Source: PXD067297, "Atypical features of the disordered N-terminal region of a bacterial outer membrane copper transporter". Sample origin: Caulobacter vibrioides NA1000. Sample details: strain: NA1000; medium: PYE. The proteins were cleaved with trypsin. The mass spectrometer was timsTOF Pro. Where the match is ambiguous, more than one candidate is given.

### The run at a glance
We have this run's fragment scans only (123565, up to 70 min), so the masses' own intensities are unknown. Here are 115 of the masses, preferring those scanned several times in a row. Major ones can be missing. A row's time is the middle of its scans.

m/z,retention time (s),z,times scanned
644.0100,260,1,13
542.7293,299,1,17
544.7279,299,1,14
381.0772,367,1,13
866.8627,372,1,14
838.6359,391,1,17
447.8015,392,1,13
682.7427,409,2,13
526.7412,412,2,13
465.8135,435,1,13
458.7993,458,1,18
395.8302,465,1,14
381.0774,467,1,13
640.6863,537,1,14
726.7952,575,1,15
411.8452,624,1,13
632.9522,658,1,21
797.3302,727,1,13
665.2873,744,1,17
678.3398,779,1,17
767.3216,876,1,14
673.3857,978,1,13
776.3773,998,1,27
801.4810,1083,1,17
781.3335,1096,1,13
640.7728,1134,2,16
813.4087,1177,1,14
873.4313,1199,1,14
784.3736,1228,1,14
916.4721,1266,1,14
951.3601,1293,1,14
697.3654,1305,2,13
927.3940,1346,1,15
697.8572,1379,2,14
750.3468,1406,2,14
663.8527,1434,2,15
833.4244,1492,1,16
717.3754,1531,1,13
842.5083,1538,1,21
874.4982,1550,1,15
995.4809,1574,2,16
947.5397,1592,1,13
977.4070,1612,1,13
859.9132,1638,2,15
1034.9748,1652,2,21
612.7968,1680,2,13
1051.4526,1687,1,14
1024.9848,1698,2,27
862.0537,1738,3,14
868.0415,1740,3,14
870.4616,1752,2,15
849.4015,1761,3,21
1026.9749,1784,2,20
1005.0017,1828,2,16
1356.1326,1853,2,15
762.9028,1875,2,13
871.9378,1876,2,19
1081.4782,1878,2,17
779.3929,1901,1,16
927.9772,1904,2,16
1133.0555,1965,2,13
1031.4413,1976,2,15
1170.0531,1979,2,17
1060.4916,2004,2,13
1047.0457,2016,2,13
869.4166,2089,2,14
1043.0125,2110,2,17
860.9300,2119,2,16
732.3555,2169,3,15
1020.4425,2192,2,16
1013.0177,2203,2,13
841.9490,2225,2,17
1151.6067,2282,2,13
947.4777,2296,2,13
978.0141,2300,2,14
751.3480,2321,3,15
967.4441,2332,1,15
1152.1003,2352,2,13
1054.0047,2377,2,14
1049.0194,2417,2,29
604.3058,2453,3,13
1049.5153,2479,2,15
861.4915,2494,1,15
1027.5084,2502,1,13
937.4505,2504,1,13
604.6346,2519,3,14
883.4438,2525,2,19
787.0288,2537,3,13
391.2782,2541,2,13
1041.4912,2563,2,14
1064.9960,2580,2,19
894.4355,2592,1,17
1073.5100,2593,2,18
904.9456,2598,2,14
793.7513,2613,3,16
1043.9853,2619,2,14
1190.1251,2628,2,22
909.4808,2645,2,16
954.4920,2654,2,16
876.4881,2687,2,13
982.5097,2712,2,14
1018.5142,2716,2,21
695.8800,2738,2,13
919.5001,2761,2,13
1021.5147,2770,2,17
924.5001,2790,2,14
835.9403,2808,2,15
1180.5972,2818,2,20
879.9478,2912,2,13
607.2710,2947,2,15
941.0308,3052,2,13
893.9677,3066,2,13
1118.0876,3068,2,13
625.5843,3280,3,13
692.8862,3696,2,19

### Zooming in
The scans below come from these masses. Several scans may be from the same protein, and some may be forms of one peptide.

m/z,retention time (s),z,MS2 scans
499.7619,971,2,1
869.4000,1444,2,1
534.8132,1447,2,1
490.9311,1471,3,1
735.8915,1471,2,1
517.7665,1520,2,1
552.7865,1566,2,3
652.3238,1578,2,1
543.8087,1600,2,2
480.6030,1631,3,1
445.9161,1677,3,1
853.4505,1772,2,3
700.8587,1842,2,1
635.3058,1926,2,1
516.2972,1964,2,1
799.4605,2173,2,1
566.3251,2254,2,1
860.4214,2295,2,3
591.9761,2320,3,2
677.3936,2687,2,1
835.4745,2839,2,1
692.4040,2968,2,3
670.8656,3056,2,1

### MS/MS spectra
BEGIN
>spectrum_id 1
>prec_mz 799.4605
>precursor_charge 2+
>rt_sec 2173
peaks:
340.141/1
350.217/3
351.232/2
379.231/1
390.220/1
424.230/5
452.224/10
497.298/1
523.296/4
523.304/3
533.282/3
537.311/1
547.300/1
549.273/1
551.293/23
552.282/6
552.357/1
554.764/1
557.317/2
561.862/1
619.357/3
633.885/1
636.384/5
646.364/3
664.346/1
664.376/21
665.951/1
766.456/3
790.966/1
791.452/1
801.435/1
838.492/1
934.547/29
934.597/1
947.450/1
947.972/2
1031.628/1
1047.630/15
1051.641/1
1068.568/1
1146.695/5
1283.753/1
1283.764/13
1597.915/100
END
Likeliest peptide: GGSIHVLPAPIPNAVR, strong
Identified fragments: 1597.915 is precursor, 934.547 is y9, 551.293 is b6, 664.376 is b7, 1047.630 is y10, 452.224 is b5, 424.230 is a5, 1146.695 is y11, 636.384 is a7, 523.296 is a6, 646.364 is b7-H2O, 533.282 is b6-H2O, 350.217 is int(IHV), 766.456 is y7, 1283.753 is y12, 379.231 is int(LPAP)

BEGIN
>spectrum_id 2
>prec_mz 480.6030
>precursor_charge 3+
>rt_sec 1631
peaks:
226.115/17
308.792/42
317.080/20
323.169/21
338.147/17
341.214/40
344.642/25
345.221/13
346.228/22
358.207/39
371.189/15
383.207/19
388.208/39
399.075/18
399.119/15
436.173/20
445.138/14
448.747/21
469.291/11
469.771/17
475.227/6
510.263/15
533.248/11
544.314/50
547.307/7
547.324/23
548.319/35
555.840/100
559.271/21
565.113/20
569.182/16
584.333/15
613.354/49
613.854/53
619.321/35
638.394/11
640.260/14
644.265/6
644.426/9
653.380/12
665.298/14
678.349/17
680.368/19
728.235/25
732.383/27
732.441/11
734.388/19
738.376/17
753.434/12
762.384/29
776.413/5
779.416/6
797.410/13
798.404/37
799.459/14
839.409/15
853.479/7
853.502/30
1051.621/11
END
Likeliest peptide: DVDTRPLVAQGLR, strong
Identified fragments: 555.840 is y10 2+, 613.854 is y11 2+ isotope, 544.314 is y5, 613.354 is y11 2+, 547.324 is y10-NH3 2+, 448.747 is b8 2+, 345.221 is y3, 797.410 is b7, 779.416 is b7-H2O

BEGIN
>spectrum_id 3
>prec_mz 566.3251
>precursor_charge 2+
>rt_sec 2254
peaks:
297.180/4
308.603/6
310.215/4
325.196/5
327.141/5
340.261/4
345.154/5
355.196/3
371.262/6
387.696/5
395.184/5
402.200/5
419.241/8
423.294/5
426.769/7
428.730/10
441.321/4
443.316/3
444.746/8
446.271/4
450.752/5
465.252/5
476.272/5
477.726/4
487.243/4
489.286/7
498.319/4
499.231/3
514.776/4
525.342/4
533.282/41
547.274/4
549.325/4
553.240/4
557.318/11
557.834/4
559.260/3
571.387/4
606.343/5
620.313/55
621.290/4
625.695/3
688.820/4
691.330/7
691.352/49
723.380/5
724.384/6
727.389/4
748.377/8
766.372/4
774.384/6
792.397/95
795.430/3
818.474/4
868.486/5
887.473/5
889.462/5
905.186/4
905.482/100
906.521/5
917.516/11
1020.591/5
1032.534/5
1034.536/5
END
Likeliest peptide: LILTASGGPFR, very strong
Identified fragments: 905.482 is y9, 792.397 is y8, 620.313 is y6, 691.352 is y7, 533.282 is y5, 557.318 is precursor-H2O 2+, 419.241 is y3, 774.384 is y8-H2O, 887.473 is y9-H2O, 423.294 is b4-H2O, 387.696 is y8-H2O 2+, 340.261 is b3

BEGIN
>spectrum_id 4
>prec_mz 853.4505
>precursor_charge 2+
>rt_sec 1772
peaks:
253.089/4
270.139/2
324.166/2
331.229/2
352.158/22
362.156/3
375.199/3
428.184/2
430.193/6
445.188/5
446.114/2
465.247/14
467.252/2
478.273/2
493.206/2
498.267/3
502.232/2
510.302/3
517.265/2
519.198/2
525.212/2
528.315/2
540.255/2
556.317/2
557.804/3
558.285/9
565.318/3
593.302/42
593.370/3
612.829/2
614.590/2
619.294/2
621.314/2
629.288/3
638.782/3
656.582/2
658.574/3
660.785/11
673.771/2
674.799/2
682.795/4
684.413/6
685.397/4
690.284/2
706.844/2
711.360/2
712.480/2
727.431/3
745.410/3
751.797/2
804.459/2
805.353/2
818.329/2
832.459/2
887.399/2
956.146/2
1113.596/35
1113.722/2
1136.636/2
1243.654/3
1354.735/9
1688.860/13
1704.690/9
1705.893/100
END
Likeliest peptide: DHVLQPPYVVKPNAE, moderate
Identified fragments: 1705.893 is precursor, 593.302 is b5, 1113.596 is y10, 352.158 is b3, 465.247 is b4, 558.285 is y5, 1354.735 is y12, 430.193 is y4, 253.089 is b2, 478.273 is int(HVLQ), 324.166 is a3

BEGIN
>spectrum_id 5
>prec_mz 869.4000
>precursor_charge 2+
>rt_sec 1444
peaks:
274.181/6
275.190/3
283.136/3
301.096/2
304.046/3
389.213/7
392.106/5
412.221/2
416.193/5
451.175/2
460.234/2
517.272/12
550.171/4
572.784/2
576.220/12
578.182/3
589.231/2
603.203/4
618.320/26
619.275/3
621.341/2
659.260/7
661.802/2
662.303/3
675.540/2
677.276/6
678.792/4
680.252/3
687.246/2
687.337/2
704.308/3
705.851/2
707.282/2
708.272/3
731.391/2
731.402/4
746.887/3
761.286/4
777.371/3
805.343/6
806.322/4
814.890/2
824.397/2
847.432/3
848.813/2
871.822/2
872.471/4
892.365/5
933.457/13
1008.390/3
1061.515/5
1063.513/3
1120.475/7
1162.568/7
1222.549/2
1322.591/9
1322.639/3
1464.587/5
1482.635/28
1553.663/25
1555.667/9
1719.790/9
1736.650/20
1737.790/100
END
Likeliest peptide: ALAC(cam)C(cam)TQSDITGADVR, very strong
Identified fragments: 1737.790 is precursor, 1482.635 is y13, 618.320 is y6, 1553.663 is y14, 933.457 is y9, 576.220 is b5, 517.272 is y5, 1322.591 is y12, 1162.568 is y11, 659.260 is b6-H2O, 389.213 is y3, 1120.475 is b10, 805.343 is b7, 677.276 is b6, 892.365 is b8, 1464.587 is b14, 416.193 is b4, 1061.515 is y10, 392.106 is int(AC(cam)C(cam)), 731.402 is y7, 550.171 is int(C(cam)C(cam)TQ), 662.303 is y12 2+ isotope, 661.802 is y12 2+, 572.784 is y11-H2O 2+

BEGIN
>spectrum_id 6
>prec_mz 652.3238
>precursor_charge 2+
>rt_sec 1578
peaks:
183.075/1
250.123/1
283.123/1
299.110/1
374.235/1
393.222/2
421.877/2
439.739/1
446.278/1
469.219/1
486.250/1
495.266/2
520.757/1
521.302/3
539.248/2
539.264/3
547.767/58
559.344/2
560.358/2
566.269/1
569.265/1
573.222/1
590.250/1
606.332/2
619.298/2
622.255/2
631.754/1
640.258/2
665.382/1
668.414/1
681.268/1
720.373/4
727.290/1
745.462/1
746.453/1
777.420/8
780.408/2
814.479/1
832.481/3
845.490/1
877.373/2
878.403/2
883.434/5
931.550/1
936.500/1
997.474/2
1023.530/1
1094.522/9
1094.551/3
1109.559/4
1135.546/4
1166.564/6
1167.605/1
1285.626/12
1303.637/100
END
Likeliest peptide: HGSSGVDGLAFTR, moderate
Identified fragments: 1303.637 is precursor, 1166.564 is y12, 1109.559 is y11, 622.255 is b7-H2O, 640.258 is b7, 439.739 is y8 2+

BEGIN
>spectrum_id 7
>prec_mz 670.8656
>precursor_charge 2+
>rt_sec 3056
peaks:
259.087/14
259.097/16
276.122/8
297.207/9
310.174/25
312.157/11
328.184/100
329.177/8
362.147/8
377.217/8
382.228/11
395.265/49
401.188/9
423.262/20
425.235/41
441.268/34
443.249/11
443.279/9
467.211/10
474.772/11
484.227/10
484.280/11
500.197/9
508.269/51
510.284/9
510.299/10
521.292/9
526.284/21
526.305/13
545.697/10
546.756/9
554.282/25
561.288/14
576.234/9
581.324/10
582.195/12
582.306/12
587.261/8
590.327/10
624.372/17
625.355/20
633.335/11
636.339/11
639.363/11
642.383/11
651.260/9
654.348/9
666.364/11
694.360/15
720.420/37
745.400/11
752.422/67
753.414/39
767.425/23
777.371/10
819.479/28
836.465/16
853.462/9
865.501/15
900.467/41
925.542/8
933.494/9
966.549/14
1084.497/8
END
Likeliest peptide: EVVIPDVITVQE, very strong
Identified fragments: 328.184 is b3, 752.422 is b7, 900.467 is y8, 441.268 is b4, 310.174 is b3-H2O, 526.284 is int(PDVIT), 423.262 is b4-H2O, 625.355 is int(PDVITV), 259.097 is y2-NH3, 865.501 is b8, 966.549 is b9, 312.157 is int(PDV), 276.122 is y2

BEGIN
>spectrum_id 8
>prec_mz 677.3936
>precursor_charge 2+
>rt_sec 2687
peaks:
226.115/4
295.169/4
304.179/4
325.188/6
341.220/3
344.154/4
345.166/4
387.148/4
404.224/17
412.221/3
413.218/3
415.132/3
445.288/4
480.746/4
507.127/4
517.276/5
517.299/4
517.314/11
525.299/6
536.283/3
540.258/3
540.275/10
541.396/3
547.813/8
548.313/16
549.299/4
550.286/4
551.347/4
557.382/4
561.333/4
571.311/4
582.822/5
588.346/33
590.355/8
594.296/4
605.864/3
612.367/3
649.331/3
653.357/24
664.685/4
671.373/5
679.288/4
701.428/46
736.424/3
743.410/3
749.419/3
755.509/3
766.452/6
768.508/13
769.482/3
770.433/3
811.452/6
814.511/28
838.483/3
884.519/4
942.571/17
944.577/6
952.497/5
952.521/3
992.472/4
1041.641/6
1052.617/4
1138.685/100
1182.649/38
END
Likeliest peptide: SGAPVQILALTAGR, very strong
Identified fragments: 1138.685 is y11, 701.428 is y7, 588.346 is y6, 814.511 is y8, 653.357 is b7, 942.571 is y9, 404.224 is y4, 517.314 is y5, 540.275 is b6, 325.188 is int(PVQ), 766.452 is b8, 1041.641 is y10, 571.311 is y6-NH3, 561.333 is y11-NH3 2+, 341.220 is int(VQI), 412.221 is b5, 749.419 is b8-NH3

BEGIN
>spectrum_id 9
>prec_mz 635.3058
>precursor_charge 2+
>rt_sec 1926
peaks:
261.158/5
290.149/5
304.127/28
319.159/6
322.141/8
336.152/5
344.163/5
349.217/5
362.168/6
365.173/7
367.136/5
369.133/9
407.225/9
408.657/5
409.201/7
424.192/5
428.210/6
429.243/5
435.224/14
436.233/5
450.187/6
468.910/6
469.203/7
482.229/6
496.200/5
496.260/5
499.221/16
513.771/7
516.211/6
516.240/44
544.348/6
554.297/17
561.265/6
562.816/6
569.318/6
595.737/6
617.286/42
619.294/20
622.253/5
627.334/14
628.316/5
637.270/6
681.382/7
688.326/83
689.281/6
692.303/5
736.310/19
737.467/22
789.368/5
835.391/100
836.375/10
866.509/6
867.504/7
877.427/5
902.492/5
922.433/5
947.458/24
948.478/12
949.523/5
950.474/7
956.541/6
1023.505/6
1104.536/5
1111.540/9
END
Likeliest peptide: ASYLFATPEDR, very strong
Identified fragments: 835.391 is y7, 688.326 is y6, 516.240 is y4, 617.286 is y5, 304.127 is b3-H2O, 499.221 is y4-NH3, 435.224 is b4, 948.478 is y8, 1111.540 is y9, 322.141 is b3, 409.201 is y7-H2O 2+, 261.158 is int(LF), 290.149 is y2, 336.152 is y6-NH3 2+

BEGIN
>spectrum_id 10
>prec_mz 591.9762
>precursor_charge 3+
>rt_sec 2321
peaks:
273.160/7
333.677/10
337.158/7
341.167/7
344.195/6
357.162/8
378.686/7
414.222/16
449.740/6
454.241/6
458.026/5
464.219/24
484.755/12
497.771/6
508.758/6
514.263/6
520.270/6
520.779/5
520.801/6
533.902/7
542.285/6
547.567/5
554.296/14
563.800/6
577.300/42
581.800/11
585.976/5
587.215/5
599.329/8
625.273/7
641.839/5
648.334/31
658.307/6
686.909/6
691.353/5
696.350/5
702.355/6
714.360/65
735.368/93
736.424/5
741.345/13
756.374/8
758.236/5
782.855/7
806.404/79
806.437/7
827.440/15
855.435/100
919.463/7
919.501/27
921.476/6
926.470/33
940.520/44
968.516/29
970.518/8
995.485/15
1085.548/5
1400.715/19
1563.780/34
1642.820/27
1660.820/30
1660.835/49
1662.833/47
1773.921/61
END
Likeliest peptide: LPYTHSGVLASALAMDK, very strong
Identified fragments: 855.435 is b8, 735.368 is y7, 806.404 is y8, 1773.921 is precursor, 1660.835 is y16, 940.520 is a9, 577.300 is y5, 1563.780 is y15, 648.334 is y6, 968.516 is b9, 919.501 is y9, 1642.820 is y16-H2O, 464.219 is y4, 1400.715 is y14, 827.440 is a8, 756.374 is b7, 378.686 is b7 2+, 341.167 is b6-H2O 2+, 563.800 is b11 2+, 585.976 is precursor-H2O 3+

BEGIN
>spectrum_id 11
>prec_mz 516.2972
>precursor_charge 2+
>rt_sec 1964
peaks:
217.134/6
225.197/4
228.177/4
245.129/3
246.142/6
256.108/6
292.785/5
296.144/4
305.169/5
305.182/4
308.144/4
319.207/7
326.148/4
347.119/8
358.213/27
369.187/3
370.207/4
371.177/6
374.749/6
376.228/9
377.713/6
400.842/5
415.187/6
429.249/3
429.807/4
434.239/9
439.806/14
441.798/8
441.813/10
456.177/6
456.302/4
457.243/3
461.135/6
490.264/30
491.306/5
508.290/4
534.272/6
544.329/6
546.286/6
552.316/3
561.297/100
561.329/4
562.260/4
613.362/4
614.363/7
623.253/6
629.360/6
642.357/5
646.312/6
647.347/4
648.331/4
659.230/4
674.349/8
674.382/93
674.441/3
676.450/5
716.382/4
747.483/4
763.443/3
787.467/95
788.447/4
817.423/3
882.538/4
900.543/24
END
Likeliest peptide: MLLLAGGASAK, very strong
Identified fragments: 561.297 is y7, 787.467 is y9, 674.382 is y8, 490.264 is y6, 358.213 is b3, 900.543 is y10, 217.134 is a2, 305.182 is y3, 882.538 is y10-H2O, 245.129 is b2

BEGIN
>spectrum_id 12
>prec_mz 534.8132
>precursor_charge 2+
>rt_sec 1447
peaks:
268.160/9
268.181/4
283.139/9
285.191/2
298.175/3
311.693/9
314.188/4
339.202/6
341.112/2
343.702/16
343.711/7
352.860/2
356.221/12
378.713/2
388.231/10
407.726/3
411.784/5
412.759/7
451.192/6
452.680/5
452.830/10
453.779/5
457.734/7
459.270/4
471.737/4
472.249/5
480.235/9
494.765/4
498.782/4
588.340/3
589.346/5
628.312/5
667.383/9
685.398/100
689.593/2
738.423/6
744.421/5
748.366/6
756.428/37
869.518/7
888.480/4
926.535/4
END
Likeliest peptide: AAGLAPTVAAAR, very strong
Identified fragments: 685.398 is y7, 756.428 is y8, 388.231 is y4, 667.383 is y7-H2O, 869.518 is y9, 339.202 is int(GLAP), 738.423 is y8-H2O, 926.535 is y10, 298.175 is int(PTV), 588.340 is y6, 378.713 is y8 2+

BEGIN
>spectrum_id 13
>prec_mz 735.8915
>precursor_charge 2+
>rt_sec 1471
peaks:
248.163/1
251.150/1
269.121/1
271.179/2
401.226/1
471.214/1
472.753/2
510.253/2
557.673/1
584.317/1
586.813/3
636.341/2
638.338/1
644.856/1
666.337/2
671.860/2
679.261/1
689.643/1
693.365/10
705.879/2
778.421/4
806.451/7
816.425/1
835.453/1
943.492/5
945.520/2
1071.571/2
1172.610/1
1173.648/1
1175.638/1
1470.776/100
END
Likeliest peptide: AGGITQHIGAYQVR, strong
Identified fragments: 1470.776 is precursor, 693.365 is y6, 806.451 is y7, 778.421 is b8, 586.813 is y10 2+, 636.341 is y5, 671.860 is y12 2+, 1071.571 is y9, 835.453 is b9, 1172.610 is y10

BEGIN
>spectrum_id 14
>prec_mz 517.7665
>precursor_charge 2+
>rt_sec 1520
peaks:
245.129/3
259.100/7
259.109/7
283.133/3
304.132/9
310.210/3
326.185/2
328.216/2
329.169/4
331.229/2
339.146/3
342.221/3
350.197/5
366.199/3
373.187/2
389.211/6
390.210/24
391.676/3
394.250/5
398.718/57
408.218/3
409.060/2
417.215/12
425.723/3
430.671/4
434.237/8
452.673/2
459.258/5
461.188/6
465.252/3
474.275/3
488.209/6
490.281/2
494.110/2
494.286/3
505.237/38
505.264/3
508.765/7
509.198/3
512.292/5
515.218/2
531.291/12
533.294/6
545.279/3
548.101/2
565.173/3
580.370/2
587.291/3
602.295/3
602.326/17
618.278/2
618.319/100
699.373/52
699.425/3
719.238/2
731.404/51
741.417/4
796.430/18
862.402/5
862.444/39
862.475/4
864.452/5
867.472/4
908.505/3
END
Likeliest peptide: TAMLIDGSAR, very strong
Identified fragments: 618.319 is y6, 731.404 is y7, 862.444 is y8, 505.237 is y5, 390.210 is y4, 417.215 is b4, 304.132 is b3, 508.765 is precursor-H2O 2+, 488.209 is y5-NH3, 512.292 is b5-H2O, 245.129 is int(ML), 373.187 is y4-NH3

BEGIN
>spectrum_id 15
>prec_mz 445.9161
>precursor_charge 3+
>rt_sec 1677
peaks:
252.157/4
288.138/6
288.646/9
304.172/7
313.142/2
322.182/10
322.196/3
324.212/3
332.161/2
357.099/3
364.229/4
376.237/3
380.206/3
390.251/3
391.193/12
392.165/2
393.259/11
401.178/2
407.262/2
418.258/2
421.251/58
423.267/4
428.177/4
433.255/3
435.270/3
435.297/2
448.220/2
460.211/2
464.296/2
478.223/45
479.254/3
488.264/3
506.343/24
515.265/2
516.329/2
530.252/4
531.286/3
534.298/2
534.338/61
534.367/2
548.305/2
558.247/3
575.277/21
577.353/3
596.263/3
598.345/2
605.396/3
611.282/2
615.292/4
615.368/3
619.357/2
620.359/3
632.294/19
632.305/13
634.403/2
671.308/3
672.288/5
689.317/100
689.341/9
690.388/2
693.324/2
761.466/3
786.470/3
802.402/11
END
Likeliest peptide: HIAVLLGGPSSER, very strong
Identified fragments: 689.317 is y7, 534.338 is b5, 421.251 is b4, 478.223 is y4, 506.343 is a5, 575.277 is y5, 632.305 is y6, 391.193 is y3, 802.402 is y8, 393.259 is a4, 322.182 is b3, 304.172 is b3-H2O, 288.138 is y5 2+, 672.288 is y7-NH3, 761.466 is b8, 324.212 is b6 2+, 558.247 is y5-NH3, 671.308 is y7-H2O, 534.298 is y11-H2O 2+, 516.329 is b5-H2O, 460.211 is y4-H2O

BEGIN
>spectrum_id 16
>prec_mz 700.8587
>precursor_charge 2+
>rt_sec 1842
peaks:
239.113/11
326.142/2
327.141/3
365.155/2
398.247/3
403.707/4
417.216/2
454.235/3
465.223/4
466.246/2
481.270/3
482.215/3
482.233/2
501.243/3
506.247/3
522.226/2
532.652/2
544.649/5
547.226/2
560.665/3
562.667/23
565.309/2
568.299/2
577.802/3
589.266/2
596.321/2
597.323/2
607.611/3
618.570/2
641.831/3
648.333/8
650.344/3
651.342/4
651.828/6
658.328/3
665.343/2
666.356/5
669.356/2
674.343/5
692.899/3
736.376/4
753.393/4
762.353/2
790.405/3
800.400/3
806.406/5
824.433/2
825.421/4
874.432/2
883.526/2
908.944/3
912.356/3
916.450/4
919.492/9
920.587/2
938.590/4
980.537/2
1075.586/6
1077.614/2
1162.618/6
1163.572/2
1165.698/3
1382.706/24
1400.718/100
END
Relative to scan 10, the neutral mass is about 373.20 Da lighter. Shared peaks include that scan's y6, y8 and y9. Moved by the same mass: scan 10's b8 to 482.233 (b5 here).
Likeliest peptide: THSGVLASALAMDK, very strong
Identified fragments: 1400.718 is precursor, 239.113 is b2, 919.492 is y9, 648.333 is y6, 1075.586 is y11, 1162.618 is y12, 666.356 is b7, 806.406 is y8, 403.707 is y8 2+, 753.393 is b8, 650.344 is y13 2+, 641.831 is y13-NH3 2+, 365.155 is b4-H2O, 482.233 is b5, 326.142 is b3, 824.433 is b9

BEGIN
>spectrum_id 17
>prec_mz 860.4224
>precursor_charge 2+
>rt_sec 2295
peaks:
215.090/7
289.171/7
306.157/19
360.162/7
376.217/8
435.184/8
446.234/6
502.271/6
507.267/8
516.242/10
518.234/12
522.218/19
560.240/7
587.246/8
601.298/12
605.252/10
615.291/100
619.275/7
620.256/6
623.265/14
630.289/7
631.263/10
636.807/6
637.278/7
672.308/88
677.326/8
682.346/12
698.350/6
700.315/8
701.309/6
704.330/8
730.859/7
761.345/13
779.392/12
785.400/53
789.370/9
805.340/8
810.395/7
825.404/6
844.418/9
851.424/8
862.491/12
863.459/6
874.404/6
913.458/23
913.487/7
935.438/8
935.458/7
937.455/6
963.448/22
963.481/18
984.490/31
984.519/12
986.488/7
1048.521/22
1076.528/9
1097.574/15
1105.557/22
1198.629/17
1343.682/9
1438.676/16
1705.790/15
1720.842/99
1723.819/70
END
Likeliest peptide: YVDGSTLAQLGPPDMR, very strong
Identified fragments: 615.291 is y5, 672.308 is y6, 785.400 is y7, 984.490 is y9, 913.458 is y8, 1048.521 is b10, 1105.557 is b11, 522.218 is b5, 306.157 is y2, 1198.629 is y11, 1097.574 is y10, 623.265 is b6, 518.234 is y4, 605.252 is b6-H2O, 789.370 is b8-H2O, 435.184 is b4, 851.424 is precursor-H2O 2+, 935.438 is b9, 360.162 is b3-H2O

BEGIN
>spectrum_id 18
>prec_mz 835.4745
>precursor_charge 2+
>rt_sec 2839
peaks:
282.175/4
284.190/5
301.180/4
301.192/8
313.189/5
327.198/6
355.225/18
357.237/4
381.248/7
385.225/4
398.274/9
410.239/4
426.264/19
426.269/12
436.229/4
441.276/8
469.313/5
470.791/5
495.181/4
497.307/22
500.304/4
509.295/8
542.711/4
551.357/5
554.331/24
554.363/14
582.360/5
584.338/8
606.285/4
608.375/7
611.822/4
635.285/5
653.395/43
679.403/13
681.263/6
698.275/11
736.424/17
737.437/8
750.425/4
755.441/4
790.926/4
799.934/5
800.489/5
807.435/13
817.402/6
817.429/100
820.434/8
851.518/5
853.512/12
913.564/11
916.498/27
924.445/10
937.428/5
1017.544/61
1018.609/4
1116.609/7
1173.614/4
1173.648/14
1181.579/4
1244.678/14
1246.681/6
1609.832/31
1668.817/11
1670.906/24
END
Likeliest peptide: AVLAAAGVTVPGGGLFNR, strong
Identified fragments: 817.429 is y8, 1017.544 is y10, 653.395 is b8, 916.498 is y9, 554.331 is b7, 497.307 is b6, 736.424 is b9-H2O, 1173.648 is y12, 1244.678 is y13, 853.512 is b10, 426.269 is b5, 398.274 is a5, 1116.609 is y11, 469.313 is a6, 436.229 is y3, 750.425 is y16 2+

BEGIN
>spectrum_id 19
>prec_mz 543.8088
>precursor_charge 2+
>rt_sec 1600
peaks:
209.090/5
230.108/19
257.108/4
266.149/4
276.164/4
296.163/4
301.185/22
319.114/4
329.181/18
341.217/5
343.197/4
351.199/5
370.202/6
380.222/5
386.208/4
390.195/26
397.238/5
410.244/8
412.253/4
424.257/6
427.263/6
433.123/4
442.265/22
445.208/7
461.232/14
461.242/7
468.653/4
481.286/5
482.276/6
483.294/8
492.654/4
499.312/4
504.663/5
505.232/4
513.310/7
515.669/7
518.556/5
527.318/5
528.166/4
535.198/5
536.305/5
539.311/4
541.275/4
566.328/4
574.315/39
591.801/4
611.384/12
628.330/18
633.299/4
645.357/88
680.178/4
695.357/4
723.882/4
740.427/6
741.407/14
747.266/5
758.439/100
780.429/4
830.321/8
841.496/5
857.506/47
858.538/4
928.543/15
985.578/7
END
Likeliest peptide: TGAVIALANKE, very strong
Identified fragments: 758.439 is y7, 645.357 is y6, 857.506 is y8, 574.315 is y5, 390.195 is y3, 301.185 is a4, 442.265 is b5, 628.330 is y6-NH3, 329.181 is b4, 928.543 is y9, 461.232 is y4, 741.407 is y7-NH3, 513.310 is b6, 985.578 is y10, 424.257 is b5-H2O, 427.263 is int(LANK), 740.427 is y7-H2O, 341.217 is int(GAVI)

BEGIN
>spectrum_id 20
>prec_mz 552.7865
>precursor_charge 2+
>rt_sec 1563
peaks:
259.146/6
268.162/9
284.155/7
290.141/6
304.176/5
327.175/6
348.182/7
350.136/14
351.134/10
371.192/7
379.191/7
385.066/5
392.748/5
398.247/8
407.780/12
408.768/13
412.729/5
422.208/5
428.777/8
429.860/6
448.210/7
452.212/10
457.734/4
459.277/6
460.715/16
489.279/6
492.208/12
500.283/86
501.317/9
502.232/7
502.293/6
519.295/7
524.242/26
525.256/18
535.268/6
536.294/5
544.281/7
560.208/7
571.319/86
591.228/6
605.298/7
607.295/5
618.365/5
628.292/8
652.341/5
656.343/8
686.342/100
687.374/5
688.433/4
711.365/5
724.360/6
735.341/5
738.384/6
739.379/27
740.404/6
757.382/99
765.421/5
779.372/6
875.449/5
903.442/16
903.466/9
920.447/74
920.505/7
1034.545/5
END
Likeliest peptide: ALYADAPIDR, very strong
Identified fragments: 686.342 is y6, 757.382 is y7, 571.319 is y5, 500.283 is y4, 920.447 is y8, 739.379 is y7-H2O, 350.136 is int(YAD), 452.212 is y8-NH3 2+, 544.281 is precursor-NH3 2+, 379.191 is y7 2+, 605.298 is b6, 290.141 is y2

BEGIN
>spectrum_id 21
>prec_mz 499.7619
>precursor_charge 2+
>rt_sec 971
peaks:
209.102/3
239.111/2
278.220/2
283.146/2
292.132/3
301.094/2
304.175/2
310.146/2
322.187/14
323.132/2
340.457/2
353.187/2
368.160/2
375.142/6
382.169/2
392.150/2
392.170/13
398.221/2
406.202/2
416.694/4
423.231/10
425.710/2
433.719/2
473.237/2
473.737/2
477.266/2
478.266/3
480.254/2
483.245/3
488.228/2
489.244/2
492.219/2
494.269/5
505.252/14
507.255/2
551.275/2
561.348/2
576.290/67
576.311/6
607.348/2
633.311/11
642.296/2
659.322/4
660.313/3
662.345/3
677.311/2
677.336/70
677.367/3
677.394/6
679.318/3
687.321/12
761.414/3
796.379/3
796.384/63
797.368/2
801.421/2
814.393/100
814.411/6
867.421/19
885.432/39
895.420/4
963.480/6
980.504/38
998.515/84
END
Likeliest peptide: LAHTALGC(cam)R, very strong
Identified fragments: 814.393 is y7, 998.515 is precursor, 677.336 is y6, 576.290 is y5, 796.384 is y7-H2O, 885.432 is y8, 867.421 is y8-H2O, 322.187 is b3, 505.252 is y4, 392.170 is y3, 423.231 is b4, 375.142 is y3-NH3, 494.269 is b5, 659.322 is y6-H2O, 660.313 is y6-NH3, 209.102 is int(AH), 488.228 is y4-NH3, 304.175 is b3-H2O, 607.348 is b6, 797.368 is y7-NH3, 239.111 is int(HT)

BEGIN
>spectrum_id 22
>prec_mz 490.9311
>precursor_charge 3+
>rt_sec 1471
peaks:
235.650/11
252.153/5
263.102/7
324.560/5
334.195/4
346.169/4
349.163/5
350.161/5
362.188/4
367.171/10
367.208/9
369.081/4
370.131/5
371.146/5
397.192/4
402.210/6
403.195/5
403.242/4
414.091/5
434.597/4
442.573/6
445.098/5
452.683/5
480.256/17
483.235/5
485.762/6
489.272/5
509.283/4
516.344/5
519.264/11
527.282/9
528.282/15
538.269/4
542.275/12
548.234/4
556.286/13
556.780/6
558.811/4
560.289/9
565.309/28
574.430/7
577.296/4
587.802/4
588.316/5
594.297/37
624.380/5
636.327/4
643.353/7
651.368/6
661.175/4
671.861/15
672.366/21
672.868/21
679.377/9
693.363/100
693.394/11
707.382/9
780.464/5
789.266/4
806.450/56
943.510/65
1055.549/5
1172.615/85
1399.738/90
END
Same neutral mass as scan 13, in a different charge state and at about the same time. Recurring here: scan 13's y6, y7, y10 and y12 2+.
Likeliest peptide: AGGITQHIGAYQVR, very strong
Identified fragments: 693.363 is y6, 1399.738 is y13, 1172.615 is y10, 943.510 is y8, 806.450 is y7, 565.309 is y4, 672.868 is y12 2+ 2nd isotope, 672.366 is y12 2+ isotope, 480.256 is int(ITQH), 671.861 is y12 2+, 528.282 is b6, 367.171 is int(TQH), 643.353 is y11 2+, 349.163 is int(TQH-H2O)

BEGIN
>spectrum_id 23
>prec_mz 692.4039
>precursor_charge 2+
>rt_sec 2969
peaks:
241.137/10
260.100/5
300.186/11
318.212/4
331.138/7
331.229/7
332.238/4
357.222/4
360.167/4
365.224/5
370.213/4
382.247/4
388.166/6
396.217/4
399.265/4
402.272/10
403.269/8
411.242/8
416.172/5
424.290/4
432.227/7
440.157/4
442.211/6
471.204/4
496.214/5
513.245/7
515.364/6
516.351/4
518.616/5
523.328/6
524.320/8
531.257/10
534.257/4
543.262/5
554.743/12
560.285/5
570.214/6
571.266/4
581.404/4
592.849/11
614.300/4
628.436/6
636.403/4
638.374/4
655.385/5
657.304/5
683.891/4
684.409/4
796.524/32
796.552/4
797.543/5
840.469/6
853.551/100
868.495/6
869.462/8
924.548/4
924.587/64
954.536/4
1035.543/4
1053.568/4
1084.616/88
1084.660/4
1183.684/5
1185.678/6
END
Likeliest peptide: SLVC(cam)AGPALLAIAK, very strong
Identified fragments: 853.551 is y9, 1084.616 is y11, 924.587 is y10, 796.524 is y8, 531.257 is b5, 402.272 is y4, 869.462 is b9, 513.245 is b5-H2O, 331.229 is y3, 515.364 is y5, 442.211 is b4-H2O, 628.436 is y6, 388.166 is int(VC(cam)AG), 1183.684 is y12, 1053.568 is b11, 683.891 is precursor-NH3 2+

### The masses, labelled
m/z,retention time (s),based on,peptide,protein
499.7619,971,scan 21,LAHTALGC(cam)R,ddl
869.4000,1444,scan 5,ALAC(cam)C(cam)TQSDITGADVR,cleD
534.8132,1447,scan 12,AAGLAPTVAAAR,dxr
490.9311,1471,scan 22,AGGITQHIGAYQVR,infB
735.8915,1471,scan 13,AGGITQHIGAYQVR,infB
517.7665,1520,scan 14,TAMLIDGSAR,dxr
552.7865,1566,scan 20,ALYADAPIDR,Type-4 uracil-DNA glycosylase (A0A0H3C7U1)
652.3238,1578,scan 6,HGSSGVDGLAFTR (uncertain),"cleD, if the peptide is right"
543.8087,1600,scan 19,TGAVIALANKE,dxr
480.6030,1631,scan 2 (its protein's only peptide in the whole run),DVDTRPLVAQGLR,Alpha/beta hydrolase family protein (A0A0H3CCM8) (rests on one peptide)
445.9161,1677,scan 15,HIAVLLGGPSSER,ddl
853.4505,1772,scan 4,DHVLQPPYVVKPNAE (uncertain),"ddl, if the peptide is right"
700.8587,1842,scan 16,THSGVLASALAMDK,ddl
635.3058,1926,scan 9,ASYLFATPEDR,dxr
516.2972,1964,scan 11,MLLLAGGASAK,Type-4 uracil-DNA glycosylase (A0A0H3C7U1)
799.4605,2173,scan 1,GGSIHVLPAPIPNAVR,ddl
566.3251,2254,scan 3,LILTASGGPFR,dxr
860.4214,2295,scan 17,YVDGSTLAQLGPPDMR,dxr
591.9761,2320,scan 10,LPYTHSGVLASALAMDK,ddl
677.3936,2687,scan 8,SGAPVQILALTAGR,dxr
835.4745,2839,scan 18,AVLAAAGVTVPGGGLFNR,ddl
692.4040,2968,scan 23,SLVC(cam)AGPALLAIAK,dxr
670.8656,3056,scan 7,EVVIPDVITVQE,infB

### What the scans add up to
- Scans 1, 10, 15, 16, 18 and 21: 6 peptides of D-alanine--D-alanine ligase (ddl, Q9A5A9). These scans cover residues 15-27, 92-108, 113-130, 227-242 and 251-259 of its 324 residues. Scan 4 may belong here too.
- Scans 3, 8, 9, 12, 14, 17, 19 and 23: 8 peptides of 1-deoxy-D-xylulose 5-phosphate reductoisomerase (dxr, B8GWR7). These scans cover residues 30-43, 107-143, 174-184, 228-238, 255-270 and 376-385 of its 399 residues.
- Scans 7, 13 and 22: 2 peptides of Translation initiation factor IF-2 (infB, Q9AC25). These scans cover residues 425-436 and 537-550 of its 1009 residues.
- Scans 11 and 20: 2 peptides of Type-4 uracil-DNA glycosylase (CCNA_01394, A0A0H3C7U1). These scans cover residues 24-33 and 196-206 of its 273 residues.